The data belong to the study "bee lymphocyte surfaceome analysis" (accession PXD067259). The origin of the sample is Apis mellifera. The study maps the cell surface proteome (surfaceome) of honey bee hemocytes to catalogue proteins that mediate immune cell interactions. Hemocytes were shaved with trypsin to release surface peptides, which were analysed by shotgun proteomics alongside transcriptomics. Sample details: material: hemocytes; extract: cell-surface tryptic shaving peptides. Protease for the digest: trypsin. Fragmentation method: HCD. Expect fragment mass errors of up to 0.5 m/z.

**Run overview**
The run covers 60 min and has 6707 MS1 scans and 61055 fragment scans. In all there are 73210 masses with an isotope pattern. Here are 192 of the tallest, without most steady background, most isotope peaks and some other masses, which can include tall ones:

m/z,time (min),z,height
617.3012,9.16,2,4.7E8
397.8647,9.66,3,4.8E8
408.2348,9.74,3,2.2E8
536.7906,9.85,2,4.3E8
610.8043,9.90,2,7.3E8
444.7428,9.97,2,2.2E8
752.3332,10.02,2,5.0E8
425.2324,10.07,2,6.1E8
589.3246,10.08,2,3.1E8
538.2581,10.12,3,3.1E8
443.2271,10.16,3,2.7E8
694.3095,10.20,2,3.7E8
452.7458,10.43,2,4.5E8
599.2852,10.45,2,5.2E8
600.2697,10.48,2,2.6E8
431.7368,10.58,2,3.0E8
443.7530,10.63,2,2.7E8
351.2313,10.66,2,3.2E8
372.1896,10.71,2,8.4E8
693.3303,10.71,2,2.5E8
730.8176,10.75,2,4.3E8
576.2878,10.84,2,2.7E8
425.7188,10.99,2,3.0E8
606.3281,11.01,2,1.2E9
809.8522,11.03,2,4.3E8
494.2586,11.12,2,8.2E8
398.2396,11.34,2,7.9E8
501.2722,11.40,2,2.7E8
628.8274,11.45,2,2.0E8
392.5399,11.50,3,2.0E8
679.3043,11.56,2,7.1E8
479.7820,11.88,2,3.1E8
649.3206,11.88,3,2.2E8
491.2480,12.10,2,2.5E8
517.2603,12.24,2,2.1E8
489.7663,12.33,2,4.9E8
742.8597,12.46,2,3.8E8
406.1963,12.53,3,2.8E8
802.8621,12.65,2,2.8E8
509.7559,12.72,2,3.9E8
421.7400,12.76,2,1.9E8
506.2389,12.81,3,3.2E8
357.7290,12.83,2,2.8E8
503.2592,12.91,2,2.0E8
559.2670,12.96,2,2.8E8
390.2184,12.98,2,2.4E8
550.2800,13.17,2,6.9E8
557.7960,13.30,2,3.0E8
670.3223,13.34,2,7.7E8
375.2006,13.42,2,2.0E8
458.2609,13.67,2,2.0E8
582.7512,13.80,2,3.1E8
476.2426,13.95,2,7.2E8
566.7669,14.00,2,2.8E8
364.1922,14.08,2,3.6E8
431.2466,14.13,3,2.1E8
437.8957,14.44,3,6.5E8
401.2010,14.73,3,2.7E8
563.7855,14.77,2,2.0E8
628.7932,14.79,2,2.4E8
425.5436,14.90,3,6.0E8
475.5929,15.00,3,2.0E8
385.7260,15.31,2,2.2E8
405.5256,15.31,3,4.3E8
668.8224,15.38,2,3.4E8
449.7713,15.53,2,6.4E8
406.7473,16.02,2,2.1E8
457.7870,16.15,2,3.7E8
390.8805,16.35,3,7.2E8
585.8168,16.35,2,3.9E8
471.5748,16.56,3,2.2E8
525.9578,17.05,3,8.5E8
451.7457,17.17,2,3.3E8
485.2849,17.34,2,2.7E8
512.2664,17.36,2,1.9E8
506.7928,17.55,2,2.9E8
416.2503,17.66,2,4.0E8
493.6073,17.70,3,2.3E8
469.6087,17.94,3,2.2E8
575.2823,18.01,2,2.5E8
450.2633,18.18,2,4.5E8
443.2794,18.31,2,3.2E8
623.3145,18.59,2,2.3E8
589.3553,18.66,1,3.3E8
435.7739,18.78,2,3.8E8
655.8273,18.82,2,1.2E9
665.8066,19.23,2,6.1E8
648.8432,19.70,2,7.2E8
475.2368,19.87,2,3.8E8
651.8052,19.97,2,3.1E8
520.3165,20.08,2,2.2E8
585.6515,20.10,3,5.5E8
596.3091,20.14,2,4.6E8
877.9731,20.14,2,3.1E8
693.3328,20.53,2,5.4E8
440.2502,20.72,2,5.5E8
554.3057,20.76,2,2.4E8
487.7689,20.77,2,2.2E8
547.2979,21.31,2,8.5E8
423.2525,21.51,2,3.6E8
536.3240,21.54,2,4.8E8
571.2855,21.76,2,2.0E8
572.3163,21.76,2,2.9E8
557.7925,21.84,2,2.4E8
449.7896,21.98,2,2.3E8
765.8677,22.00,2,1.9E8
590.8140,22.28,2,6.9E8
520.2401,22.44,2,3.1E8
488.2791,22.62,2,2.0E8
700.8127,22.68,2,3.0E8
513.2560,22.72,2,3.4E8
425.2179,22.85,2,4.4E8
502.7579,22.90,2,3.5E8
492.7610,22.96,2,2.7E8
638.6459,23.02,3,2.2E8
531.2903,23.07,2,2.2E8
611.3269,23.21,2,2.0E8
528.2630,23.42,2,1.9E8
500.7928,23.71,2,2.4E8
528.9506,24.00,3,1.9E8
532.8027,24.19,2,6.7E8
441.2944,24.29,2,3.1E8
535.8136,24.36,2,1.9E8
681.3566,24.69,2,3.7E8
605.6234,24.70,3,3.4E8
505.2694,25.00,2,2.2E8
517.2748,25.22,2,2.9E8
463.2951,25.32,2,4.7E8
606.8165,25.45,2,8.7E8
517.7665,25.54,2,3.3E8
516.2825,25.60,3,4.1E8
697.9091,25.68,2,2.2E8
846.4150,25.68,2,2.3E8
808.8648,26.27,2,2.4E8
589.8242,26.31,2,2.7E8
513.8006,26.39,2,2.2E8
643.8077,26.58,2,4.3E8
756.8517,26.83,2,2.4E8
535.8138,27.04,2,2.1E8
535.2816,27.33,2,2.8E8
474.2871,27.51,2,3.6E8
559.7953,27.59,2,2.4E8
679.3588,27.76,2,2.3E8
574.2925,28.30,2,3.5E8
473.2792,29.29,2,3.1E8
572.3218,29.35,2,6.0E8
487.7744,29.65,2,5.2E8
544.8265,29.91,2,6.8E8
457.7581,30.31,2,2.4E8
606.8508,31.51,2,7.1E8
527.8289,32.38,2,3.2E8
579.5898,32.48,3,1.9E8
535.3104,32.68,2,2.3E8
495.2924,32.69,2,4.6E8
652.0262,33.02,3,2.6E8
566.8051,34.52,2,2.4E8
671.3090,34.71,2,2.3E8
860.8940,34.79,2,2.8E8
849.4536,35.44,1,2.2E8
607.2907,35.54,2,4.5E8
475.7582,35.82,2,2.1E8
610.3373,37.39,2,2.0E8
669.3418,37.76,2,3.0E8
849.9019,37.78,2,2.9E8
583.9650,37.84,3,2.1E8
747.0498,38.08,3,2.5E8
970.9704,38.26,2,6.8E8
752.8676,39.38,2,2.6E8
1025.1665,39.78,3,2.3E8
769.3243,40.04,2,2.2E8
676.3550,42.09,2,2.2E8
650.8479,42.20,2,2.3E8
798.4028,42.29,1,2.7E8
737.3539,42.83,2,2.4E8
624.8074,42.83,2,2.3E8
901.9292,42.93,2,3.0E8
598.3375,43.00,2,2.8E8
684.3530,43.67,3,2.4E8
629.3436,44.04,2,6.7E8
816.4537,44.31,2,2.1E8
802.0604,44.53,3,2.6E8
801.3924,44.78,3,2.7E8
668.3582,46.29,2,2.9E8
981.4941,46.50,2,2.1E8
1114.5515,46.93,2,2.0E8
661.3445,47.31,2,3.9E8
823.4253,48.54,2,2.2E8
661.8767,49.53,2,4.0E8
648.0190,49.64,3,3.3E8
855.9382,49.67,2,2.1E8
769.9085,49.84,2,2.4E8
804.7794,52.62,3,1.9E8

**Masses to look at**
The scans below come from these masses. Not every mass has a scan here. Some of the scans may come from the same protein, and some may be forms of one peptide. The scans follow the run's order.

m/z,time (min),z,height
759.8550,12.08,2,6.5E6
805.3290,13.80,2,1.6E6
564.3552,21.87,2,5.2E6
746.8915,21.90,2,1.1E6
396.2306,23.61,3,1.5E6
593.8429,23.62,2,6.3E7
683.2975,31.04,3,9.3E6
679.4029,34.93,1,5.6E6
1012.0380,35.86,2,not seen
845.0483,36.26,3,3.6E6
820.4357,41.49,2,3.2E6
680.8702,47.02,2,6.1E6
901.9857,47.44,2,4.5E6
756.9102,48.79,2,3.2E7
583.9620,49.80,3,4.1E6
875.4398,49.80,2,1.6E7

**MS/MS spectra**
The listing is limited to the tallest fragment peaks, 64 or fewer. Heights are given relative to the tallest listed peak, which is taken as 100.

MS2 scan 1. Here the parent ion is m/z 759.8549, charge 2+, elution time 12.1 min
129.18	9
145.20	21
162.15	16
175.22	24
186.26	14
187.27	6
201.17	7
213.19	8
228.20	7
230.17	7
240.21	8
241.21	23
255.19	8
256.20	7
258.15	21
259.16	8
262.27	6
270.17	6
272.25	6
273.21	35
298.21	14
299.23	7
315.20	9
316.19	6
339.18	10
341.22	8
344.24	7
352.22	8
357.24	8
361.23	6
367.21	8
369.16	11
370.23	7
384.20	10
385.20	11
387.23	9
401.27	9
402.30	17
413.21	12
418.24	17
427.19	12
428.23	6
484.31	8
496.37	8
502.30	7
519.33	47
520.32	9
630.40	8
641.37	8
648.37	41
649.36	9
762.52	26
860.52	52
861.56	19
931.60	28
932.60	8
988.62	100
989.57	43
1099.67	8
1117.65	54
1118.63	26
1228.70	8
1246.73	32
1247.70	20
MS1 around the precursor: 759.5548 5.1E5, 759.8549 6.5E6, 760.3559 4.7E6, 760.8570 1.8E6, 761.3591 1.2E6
Peptide candidates:
* SGQEEGAVLETGGER: 99%
Marked peaks: 988.62 = y10; 1117.65 = y11; 860.52 = y8; 519.33 = y5; 989.57 = y10 iso1; 648.37 = y6; 273.21 = b3; 1246.73 = y12; 931.60 = y9; 1118.63 = y11 iso1; 175.22 = y1; 145.20 = b2; 1247.70 = y12 iso1; 861.56 = y8 iso1; 402.30 = b4; 418.24 = y4; 385.20 = b4-NH3; 384.20 = b4-H2O; 649.36 = y6 iso1; 401.27 = y4-NH3; 520.32 = y5 iso1; 932.60 = y9 iso1; 255.19 = b3-H2O; 630.40 = y6-H2O; 641.37 = b7-H2O; 1099.67 = y11-H2O; 1228.70 = y12-H2O; 344.24 = y3-NH3; 502.30 = y5-NH3; 361.23 = y3

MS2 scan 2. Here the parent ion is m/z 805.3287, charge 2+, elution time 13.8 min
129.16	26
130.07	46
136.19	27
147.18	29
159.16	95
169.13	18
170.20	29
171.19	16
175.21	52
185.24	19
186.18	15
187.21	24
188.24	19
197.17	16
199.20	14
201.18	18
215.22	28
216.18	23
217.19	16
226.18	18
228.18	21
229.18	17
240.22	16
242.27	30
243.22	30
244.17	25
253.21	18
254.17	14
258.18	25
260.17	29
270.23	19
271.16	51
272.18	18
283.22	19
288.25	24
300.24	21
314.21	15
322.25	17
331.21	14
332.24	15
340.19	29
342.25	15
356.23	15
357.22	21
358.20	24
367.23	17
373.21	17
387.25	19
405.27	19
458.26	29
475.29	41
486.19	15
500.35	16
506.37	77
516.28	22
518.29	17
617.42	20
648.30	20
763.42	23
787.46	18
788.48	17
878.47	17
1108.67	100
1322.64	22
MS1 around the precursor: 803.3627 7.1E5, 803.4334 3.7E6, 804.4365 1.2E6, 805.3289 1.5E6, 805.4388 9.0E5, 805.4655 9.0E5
Peptide candidates:
* WTSEDLDDNEEEK: 99%
Marked peaks: 260.17 = a2; 147.18 = y1; 129.16 = y1-H2O; 258.18 = y2-H2O; 288.25 = b2; 763.42 = y6; 1322.64 = y11; 516.28 = y4-H2O; 357.22 = b3-H2O; 648.30 = y5; 270.23 = b2-H2O; 387.25 = y3-H2O; 405.27 = y3; 878.47 = y7; 486.19 = b4-H2O

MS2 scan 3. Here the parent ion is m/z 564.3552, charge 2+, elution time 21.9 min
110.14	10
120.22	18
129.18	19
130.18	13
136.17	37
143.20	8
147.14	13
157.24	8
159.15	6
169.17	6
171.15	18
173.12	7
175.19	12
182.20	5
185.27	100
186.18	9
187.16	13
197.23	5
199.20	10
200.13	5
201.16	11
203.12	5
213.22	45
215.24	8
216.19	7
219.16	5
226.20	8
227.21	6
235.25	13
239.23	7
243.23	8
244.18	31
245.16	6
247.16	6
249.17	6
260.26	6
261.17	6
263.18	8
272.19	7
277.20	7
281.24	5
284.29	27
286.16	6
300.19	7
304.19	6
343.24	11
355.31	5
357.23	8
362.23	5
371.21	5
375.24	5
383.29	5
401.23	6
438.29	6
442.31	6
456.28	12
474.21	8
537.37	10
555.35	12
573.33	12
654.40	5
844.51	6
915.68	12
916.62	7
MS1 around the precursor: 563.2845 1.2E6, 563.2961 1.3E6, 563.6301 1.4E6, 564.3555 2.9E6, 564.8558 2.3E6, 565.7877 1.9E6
Peptide candidates:
* IVATTTVVVPK: 99%
Marked peaks: 185.27 = a2; 213.22 = b2; 244.18 = y2; 284.29 = b3; 129.18 = y1-H2O; 147.14 = y1; 555.35 = parent-H2O^2; 915.68 = y9; 343.24 = y3; 226.20 = y2-H2O; 357.23 = a4; 916.62 = y9 iso1; 442.31 = y4; 844.51 = y8

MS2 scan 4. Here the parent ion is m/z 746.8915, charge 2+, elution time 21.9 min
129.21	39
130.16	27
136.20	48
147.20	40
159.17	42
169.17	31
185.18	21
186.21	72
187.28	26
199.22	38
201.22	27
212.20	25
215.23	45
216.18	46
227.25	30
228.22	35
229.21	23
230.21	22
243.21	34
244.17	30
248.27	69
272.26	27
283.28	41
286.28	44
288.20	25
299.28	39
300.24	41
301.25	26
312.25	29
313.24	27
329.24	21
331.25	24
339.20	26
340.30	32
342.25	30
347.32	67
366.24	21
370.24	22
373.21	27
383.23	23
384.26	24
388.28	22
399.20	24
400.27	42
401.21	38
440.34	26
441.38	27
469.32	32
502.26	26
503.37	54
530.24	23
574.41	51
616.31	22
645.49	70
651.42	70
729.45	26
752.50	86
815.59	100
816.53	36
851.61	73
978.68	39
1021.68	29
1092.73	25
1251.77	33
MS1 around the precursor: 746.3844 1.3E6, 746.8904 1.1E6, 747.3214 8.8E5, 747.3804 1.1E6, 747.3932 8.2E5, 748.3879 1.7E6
Peptide candidates:
* ANNTNYGLAAGVVTK: 99%
Marked peaks: 815.59 = y9; 186.21 = b2; 645.49 = y7; 248.27 = y2; 347.32 = y3; 503.37 = y5; 574.41 = y6; 136.20 = Y immonium; 283.28 = b3-NH3; 300.24 = b3; 147.20 = y1; 129.21 = y1-H2O; 978.68 = y10; 816.53 = y9 iso1; 169.17 = b2-NH3; 272.26 = a3; 373.21 = a4; 1092.73 = y11; 384.26 = b4-NH3; 383.23 = b4-H2O; 329.24 = y3-H2O

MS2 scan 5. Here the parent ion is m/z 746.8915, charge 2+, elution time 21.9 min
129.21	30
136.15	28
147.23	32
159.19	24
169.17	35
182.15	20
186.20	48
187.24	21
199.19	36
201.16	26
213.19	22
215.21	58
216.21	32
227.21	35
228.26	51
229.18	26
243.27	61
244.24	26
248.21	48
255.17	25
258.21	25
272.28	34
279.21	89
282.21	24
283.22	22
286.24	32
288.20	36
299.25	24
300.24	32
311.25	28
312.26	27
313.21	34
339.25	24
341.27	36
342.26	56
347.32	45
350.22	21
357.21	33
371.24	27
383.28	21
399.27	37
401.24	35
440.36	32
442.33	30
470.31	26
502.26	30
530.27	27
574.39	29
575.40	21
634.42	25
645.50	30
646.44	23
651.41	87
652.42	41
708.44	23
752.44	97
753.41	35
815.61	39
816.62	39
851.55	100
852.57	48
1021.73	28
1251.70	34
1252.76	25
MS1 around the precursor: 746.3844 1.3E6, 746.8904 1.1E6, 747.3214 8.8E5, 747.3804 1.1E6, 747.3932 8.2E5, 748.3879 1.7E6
The same precursor as scan 4 and at about the same time. Shared peaks include that scan's b2, b3, y1, y2, y3, y6, y7 and y9.
Peptide candidates:
* ANNTNYGLAAGVVTK: 99%
Marked peaks: 248.21 = y2; 186.20 = b2; 347.32 = y3; 815.61 = y9; 401.24 = b4; 169.17 = b2-NH3; 272.28 = a3; 300.24 = b3; 147.23 = y1; 645.50 = y7; 129.21 = y1-H2O; 574.39 = y6; 136.15 = Y immonium; 282.21 = b3-H2O; 383.28 = b4-H2O

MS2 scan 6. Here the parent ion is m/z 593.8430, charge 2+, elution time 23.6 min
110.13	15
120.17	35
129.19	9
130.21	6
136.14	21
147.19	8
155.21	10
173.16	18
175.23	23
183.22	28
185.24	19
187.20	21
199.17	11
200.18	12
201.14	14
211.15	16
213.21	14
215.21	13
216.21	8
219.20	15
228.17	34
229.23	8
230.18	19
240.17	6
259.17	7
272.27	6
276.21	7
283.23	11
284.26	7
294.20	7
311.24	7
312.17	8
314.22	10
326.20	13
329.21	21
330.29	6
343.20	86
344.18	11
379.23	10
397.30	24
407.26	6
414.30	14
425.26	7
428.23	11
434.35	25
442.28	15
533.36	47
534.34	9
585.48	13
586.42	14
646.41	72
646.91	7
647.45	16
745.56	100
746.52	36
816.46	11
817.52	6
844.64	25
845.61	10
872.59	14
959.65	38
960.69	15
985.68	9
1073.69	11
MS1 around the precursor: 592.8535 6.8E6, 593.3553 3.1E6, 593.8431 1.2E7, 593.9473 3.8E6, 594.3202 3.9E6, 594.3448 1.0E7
Peptide candidates:
* LNDVVIVSATR: 99%
Marked peaks: 745.56 = y7; 343.20 = b3; 646.41 = y6; 533.36 = y5; 959.65 = y9; 746.52 = y7 iso1; 228.17 = b2; 434.35 = y4; 844.64 = y8; 175.23 = y1; 329.21 = y3-H2O; 211.15 = b2-NH3; 960.69 = y9 iso1; 442.28 = b4; 414.30 = a4; 326.20 = b3-NH3; 200.18 = a2; 1073.69 = y10; 845.61 = y8 iso1; 534.34 = y5 iso1; 425.26 = b4-NH3; 259.17 = y2-NH3; 276.21 = y2

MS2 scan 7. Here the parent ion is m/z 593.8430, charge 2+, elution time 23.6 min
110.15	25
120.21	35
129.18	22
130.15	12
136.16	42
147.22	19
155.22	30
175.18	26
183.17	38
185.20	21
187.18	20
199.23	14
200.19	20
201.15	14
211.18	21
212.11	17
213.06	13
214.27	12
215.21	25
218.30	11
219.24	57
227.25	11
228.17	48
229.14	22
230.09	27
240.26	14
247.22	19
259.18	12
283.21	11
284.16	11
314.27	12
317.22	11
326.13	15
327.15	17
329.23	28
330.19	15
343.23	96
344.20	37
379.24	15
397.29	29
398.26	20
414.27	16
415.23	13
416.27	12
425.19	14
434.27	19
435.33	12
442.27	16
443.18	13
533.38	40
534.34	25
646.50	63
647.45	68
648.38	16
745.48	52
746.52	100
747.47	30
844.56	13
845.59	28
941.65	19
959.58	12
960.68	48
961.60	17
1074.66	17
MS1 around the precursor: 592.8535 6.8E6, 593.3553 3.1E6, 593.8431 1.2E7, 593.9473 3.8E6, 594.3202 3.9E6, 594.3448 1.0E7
The same precursor as scan 6 and at about the same time. The peaks in common include scan 6's b4, y1, y4, y5, y6, y7, y8 and y9.
Peptide candidates:
* LNDVVIVSATR: 99%
Marked peaks: 343.23 = b3; 646.50 = y6; 745.48 = y7; 228.17 = b2; 533.38 = y5; 329.23 = y3-H2O; 175.18 = y1; 211.18 = b2-NH3; 200.19 = a2; 434.27 = y4; 414.27 = a4; 442.27 = b4; 326.13 = b3-NH3; 425.19 = b4-NH3; 844.56 = y8; 959.58 = y9; 259.18 = y2-NH3

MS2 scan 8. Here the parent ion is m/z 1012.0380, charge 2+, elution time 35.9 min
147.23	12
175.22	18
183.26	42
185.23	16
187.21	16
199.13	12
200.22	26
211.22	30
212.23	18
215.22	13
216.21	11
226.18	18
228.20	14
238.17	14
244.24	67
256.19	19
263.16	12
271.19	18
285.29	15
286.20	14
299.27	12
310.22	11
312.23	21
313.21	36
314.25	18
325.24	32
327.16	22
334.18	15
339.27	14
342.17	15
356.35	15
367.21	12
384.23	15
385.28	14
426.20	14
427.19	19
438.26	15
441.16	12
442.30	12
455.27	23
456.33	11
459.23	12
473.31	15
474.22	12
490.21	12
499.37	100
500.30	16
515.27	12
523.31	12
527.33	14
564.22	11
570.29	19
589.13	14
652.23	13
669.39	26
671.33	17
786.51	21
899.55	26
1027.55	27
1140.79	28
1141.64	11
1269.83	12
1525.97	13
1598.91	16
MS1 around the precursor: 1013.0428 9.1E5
Peptide candidates:
* LTPLNTNEIQIDTAPSAPK: 99%
Marked peaks: 499.37 = y5; 244.24 = y2; 1140.79 = y11; 1027.55 = y10; 899.55 = y9; 312.23 = b3; 786.51 = y8; 570.29 = y6; 226.18 = y2-H2O; 671.33 = y7; 187.21 = a2; 1598.91 = y15; 500.30 = y5 iso1; 215.22 = b2; 147.23 = y1; 1269.83 = y12; 1141.64 = y11 iso1

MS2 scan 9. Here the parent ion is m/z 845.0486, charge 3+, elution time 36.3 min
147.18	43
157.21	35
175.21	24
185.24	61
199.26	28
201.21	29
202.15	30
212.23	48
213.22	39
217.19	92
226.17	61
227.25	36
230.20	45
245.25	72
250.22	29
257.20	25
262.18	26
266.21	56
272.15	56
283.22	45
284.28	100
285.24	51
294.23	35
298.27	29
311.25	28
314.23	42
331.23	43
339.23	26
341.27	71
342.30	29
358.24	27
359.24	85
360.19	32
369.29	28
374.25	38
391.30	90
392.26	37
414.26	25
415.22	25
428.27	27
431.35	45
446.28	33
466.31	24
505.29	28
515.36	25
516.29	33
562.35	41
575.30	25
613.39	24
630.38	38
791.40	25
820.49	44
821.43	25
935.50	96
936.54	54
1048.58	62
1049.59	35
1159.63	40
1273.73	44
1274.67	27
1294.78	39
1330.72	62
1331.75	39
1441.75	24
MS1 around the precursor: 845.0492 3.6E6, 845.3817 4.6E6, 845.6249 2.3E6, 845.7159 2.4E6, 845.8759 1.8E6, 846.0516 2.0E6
Peptide candidates:
* VGDPFNSETQQGPQIDEEMFHK: 99%
Marked peaks: 284.28 = y2; 935.50 = y7; 1048.58 = y8; 1330.72 = y11; 272.15 = b3; 266.21 = y2-H2O; 936.54 = y7 iso1; 431.35 = y3; 820.49 = y6; 1273.73 = y10; 147.18 = y1; 562.35 = y4; 1331.75 = y11 iso1; 630.38 = b6; 157.21 = b2; 1049.59 = y8 iso1; 516.29 = b5; 369.29 = b4; 1274.67 = y10 iso1; 821.43 = y6 iso1; 414.26 = y3-NH3; 1441.75 = y12-NH3; 613.39 = b6-NH3

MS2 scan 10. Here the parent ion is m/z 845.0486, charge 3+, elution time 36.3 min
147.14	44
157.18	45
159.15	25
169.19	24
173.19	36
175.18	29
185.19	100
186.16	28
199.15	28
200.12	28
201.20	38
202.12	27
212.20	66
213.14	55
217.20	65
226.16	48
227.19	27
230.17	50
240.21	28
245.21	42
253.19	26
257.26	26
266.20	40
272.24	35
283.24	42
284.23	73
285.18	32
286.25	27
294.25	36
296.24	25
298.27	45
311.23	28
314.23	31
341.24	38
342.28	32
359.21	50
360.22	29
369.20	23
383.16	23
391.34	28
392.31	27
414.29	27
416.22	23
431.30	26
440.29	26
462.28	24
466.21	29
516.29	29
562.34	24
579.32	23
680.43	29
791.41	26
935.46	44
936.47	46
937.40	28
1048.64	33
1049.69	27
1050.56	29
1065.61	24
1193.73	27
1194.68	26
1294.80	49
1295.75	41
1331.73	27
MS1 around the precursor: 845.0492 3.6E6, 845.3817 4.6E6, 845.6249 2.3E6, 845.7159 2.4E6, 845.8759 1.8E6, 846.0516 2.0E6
The same precursor as scan 9 and at about the same time. Shared peaks include scan 9's b4, b5, y1, y2, y3, y4, y7 and y8.
Peptide candidates:
* VGDPFNSETQQGPQIDEEMFHK: 90%
Marked peaks: 284.23 = y2; 157.18 = b2; 935.46 = y7; 147.14 = y1; 266.20 = y2-H2O; 272.24 = b3; 1048.64 = y8; 516.29 = b5; 1049.69 = y8 iso1; 414.29 = y3-NH3; 431.30 = y3; 562.34 = y4; 369.20 = b4

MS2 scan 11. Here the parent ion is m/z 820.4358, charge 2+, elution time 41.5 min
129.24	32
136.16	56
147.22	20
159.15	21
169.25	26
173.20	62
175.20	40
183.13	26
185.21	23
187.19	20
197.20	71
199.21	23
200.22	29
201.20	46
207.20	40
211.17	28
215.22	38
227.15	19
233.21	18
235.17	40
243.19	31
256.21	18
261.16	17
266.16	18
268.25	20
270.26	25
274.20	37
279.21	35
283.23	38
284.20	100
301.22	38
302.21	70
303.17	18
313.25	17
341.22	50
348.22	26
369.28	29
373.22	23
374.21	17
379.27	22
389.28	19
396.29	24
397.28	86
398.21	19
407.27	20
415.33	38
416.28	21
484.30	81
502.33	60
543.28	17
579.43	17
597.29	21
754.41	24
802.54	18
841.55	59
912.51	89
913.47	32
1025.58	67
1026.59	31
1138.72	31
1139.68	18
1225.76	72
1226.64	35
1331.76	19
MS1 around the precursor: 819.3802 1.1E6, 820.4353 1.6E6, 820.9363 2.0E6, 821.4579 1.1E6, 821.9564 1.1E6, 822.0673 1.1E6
Peptide candidates:
* (+42.01)-TASLSLLASHDEVVR: 99%
Marked peaks: 284.20 = b3-H2O; 912.51 = y8; 397.28 = b4-H2O; 484.30 = b5-H2O; 1225.76 = y11; 197.20 = b2-H2O; 302.21 = b3; 1025.58 = y9; 502.33 = y4 or b5; 841.55 = y7; 175.20 = y1; 215.22 = b2; 415.33 = b4; 274.20 = a3 or y2; 1226.64 = y11 iso1; 913.47 = y8 iso1; 1138.72 = y10; 1026.59 = y9 iso1; 754.41 = y6; 373.22 = y3; 597.29 = b6-H2O; 187.19 = a2; 398.21 = b4-H2O iso1; 256.21 = y2-H2O; 1139.68 = y10 iso1

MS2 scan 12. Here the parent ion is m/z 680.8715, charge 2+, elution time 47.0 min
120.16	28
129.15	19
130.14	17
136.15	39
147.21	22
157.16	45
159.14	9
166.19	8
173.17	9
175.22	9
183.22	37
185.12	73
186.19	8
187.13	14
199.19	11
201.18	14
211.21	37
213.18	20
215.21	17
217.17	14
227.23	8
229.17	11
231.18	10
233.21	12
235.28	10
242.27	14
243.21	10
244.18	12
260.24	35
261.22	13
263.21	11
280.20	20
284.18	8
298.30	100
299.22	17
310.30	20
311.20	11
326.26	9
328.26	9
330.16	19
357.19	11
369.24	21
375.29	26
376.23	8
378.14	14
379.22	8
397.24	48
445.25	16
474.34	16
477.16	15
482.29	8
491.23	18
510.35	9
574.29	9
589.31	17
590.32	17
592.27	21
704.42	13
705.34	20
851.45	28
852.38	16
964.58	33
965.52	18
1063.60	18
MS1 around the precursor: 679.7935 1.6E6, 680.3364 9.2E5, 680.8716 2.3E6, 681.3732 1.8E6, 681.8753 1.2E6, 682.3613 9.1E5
Peptide candidates:
* SPLVIFDDVDIK: 99%
Marked peaks: 298.30 = b3; 185.12 = b2; 397.24 = b4; 157.16 = a2; 260.24 = y2; 964.58 = y8; 851.45 = y7; 120.16 = F immonium; 375.29 = y3; 147.21 = y1; 369.24 = a4; 280.20 = b3-H2O; 129.15 = y1-H2O; 1063.60 = y9; 965.52 = y8 iso1; 589.31 = y5; 474.34 = y4; 852.38 = y7 iso1; 242.27 = y2-H2O; 704.42 = y6; 510.35 = b5; 376.23 = y3 iso1; 482.29 = a5

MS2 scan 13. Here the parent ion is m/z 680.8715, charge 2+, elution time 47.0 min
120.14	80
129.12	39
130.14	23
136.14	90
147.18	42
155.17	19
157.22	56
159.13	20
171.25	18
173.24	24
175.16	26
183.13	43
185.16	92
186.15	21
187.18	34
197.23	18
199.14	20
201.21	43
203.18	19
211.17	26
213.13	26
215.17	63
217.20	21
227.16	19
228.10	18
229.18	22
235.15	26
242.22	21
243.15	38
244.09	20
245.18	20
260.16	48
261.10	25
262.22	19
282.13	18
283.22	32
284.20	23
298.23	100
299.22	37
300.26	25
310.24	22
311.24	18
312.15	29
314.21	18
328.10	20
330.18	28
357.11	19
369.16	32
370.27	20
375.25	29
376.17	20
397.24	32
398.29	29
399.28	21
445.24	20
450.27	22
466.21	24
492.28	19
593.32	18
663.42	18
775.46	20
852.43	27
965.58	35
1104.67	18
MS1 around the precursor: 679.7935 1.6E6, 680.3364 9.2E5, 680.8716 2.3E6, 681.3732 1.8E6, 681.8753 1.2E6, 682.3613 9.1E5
The same precursor as scan 12 and at about the same time. The peaks in common include that scan's b2, b3, b4, y1, y2 and y3.
Peptide candidates:
* SPLVIFDDVDIK: 99%
Marked peaks: 298.23 = b3; 185.16 = b2; 120.14 = F immonium; 157.22 = a2; 260.16 = y2; 147.18 = y1; 129.12 = y1-H2O; 243.15 = y2-NH3; 397.24 = b4; 375.25 = y3; 242.22 = y2-H2O; 492.28 = b5-H2O

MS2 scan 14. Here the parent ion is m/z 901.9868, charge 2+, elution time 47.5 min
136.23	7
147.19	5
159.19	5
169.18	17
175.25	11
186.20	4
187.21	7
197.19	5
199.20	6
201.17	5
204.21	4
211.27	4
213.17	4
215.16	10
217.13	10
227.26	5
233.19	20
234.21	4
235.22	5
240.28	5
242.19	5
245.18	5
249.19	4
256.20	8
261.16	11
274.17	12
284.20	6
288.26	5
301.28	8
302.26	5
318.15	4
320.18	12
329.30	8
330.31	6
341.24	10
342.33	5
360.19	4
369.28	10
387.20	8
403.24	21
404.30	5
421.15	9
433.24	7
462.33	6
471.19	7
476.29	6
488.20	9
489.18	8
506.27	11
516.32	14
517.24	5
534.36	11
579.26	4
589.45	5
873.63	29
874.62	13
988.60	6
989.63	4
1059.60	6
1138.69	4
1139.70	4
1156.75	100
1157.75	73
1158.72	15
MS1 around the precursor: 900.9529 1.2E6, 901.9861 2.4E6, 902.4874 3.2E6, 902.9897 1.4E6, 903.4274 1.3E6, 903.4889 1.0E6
Peptide candidates:
* IFGDTIPADGNLISLTR: 99%
Marked peaks: 1156.75 = y11; 1157.75 = y11 iso1; 873.63 = y8; 233.19 = a2; 516.32 = b5-H2O; 874.62 = y8 iso1; 175.25 = y1; 534.36 = b5; 261.16 = b2; 506.27 = a5; 301.28 = b3-NH3; 433.24 = b4; 988.60 = y9; 476.29 = y4; 1059.60 = y10; 589.45 = y5; 517.24 = b5-H2O iso1; 1139.70 = y11-NH3; 318.15 = b3; 1138.69 = y11-H2O; 989.63 = y9 iso1

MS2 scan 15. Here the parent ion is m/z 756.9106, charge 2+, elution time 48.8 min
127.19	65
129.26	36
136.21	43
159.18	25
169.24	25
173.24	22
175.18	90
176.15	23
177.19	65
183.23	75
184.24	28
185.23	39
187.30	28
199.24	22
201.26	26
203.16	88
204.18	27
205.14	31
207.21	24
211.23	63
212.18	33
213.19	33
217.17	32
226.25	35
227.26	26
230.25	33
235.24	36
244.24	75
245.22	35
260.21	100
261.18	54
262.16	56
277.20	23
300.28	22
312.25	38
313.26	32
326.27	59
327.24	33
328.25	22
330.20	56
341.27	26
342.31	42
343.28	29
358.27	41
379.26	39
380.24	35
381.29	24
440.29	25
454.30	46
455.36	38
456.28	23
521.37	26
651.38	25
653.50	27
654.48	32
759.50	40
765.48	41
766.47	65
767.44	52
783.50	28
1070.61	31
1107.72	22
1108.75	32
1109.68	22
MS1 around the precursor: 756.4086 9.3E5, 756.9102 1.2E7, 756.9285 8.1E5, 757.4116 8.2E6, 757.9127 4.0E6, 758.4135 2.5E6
Peptide candidates: unassigned

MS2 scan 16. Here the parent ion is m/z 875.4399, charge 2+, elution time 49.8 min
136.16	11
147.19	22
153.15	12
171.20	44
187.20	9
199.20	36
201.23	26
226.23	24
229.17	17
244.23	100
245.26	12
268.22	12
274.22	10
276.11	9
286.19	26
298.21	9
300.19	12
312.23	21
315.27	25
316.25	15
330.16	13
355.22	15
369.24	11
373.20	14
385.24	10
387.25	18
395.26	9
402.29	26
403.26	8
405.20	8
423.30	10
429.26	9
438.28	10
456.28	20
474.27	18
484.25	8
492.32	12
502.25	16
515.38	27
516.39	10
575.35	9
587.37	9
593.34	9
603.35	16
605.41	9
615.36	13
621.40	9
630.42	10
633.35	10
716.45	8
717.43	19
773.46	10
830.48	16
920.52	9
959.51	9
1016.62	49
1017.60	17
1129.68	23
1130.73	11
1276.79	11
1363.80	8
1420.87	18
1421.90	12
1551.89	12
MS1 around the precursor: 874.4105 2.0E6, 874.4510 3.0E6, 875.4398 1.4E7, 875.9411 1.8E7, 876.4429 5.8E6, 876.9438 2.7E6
Peptide candidates:
* TPMGSFLGELSDLSAPK: 99%
Marked peaks: 244.23 = y2; 1016.62 = y10; 171.20 = a2; 199.20 = b2; 515.38 = y5; 402.29 = y4; 315.27 = y3; 226.23 = y2-H2O; 1129.68 = y11; 147.19 = y1; 312.23 = b3-H2O; 456.28 = b5-H2O; 717.43 = y7; 474.27 = b5; 1420.87 = y14; 387.25 = b4; 1017.60 = y10 iso1; 603.35 = b6-H2O; 830.48 = y8; 330.16 = b3; 1551.89 = y15; 1421.90 = y14 iso1; 369.24 = b4-H2O; 1130.73 = y11 iso1; 1276.79 = y12; 516.39 = y5 iso1; 773.46 = b8-H2O; 630.42 = y6; 385.24 = y4-NH3; 959.51 = y9; 593.34 = a6; 298.21 = y3-NH3; 621.40 = b6; 920.52 = b9; 403.26 = y4 iso1; 1363.80 = y13; 716.45 = b7-H2O

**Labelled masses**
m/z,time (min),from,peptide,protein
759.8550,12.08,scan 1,SGQEEGAVLETGGER,Retinal dehydrogenase 1 (A0A7M7TEV4)
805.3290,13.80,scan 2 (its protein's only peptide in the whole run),WTSEDLDDNEEEK,Very-long-chain (3R)-3-hydroxyacyl-CoA dehydratase (A0A7M7LN33) (rests on one peptide)
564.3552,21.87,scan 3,IVATTTVVVPK,Rac GTPase-activating protein 1 (A0A7M7TF50)
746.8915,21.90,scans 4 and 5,ANNTNYGLAAGVVTK,Retinal dehydrogenase 1 (A0A7M7TEV4)
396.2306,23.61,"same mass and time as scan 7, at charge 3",LNDVVIVSATR,acetyl-CoA C-acetyltransferase (A0A7M7MX98)
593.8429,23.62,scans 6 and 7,LNDVVIVSATR,acetyl-CoA C-acetyltransferase (A0A7M7MX98)
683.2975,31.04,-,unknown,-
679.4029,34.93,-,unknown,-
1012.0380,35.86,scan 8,LTPLNTNEIQIDTAPSAPK,Rac GTPase-activating protein 1 (A0A7M7TF50)
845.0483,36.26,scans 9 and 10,VGDPFNSETQQGPQIDEEMFHK,Retinal dehydrogenase 1 (A0A7M7TEV4)
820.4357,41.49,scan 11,(+42.01)-TASLSLLASHDEVVR,Rac GTPase-activating protein 1 (A0A7M7TF50)
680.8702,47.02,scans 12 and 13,SPLVIFDDVDIK,Retinal dehydrogenase 1 (A0A7M7TEV4)
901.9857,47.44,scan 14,IFGDTIPADGNLISLTR,Retinal dehydrogenase 1 (A0A7M7TEV4)
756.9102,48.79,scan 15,unknown,-
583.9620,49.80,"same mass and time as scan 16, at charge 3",TPMGSFLGELSDLSAPK,acetyl-CoA C-acetyltransferase (A0A7M7MX98)
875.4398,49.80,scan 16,TPMGSFLGELSDLSAPK,acetyl-CoA C-acetyltransferase (A0A7M7MX98)

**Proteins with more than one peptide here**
- Scans 1, 4, 5, 9, 10, 12, 13 and 14: 5 peptides of Retinal dehydrogenase 1 (LOC408559, A0A7M7TEV4). These scans cover residues 130-146, 264-275, 322-343, 350-364 and 411-425 of its 489 residues.
- Scans 3, 8 and 11: 3 peptides of Rac GTPase-activating protein 1 (LOC410144, A0A7M7TF50). These scans cover residues 2-16, 220-230 and 272-290 of its 640 residues.
- Scans 6, 7 and 16: 2 peptides of acetyl-CoA C-acetyltransferase (LOC726218, A0A7M7MX98). These scans cover residues 24-51 of its 412 residues.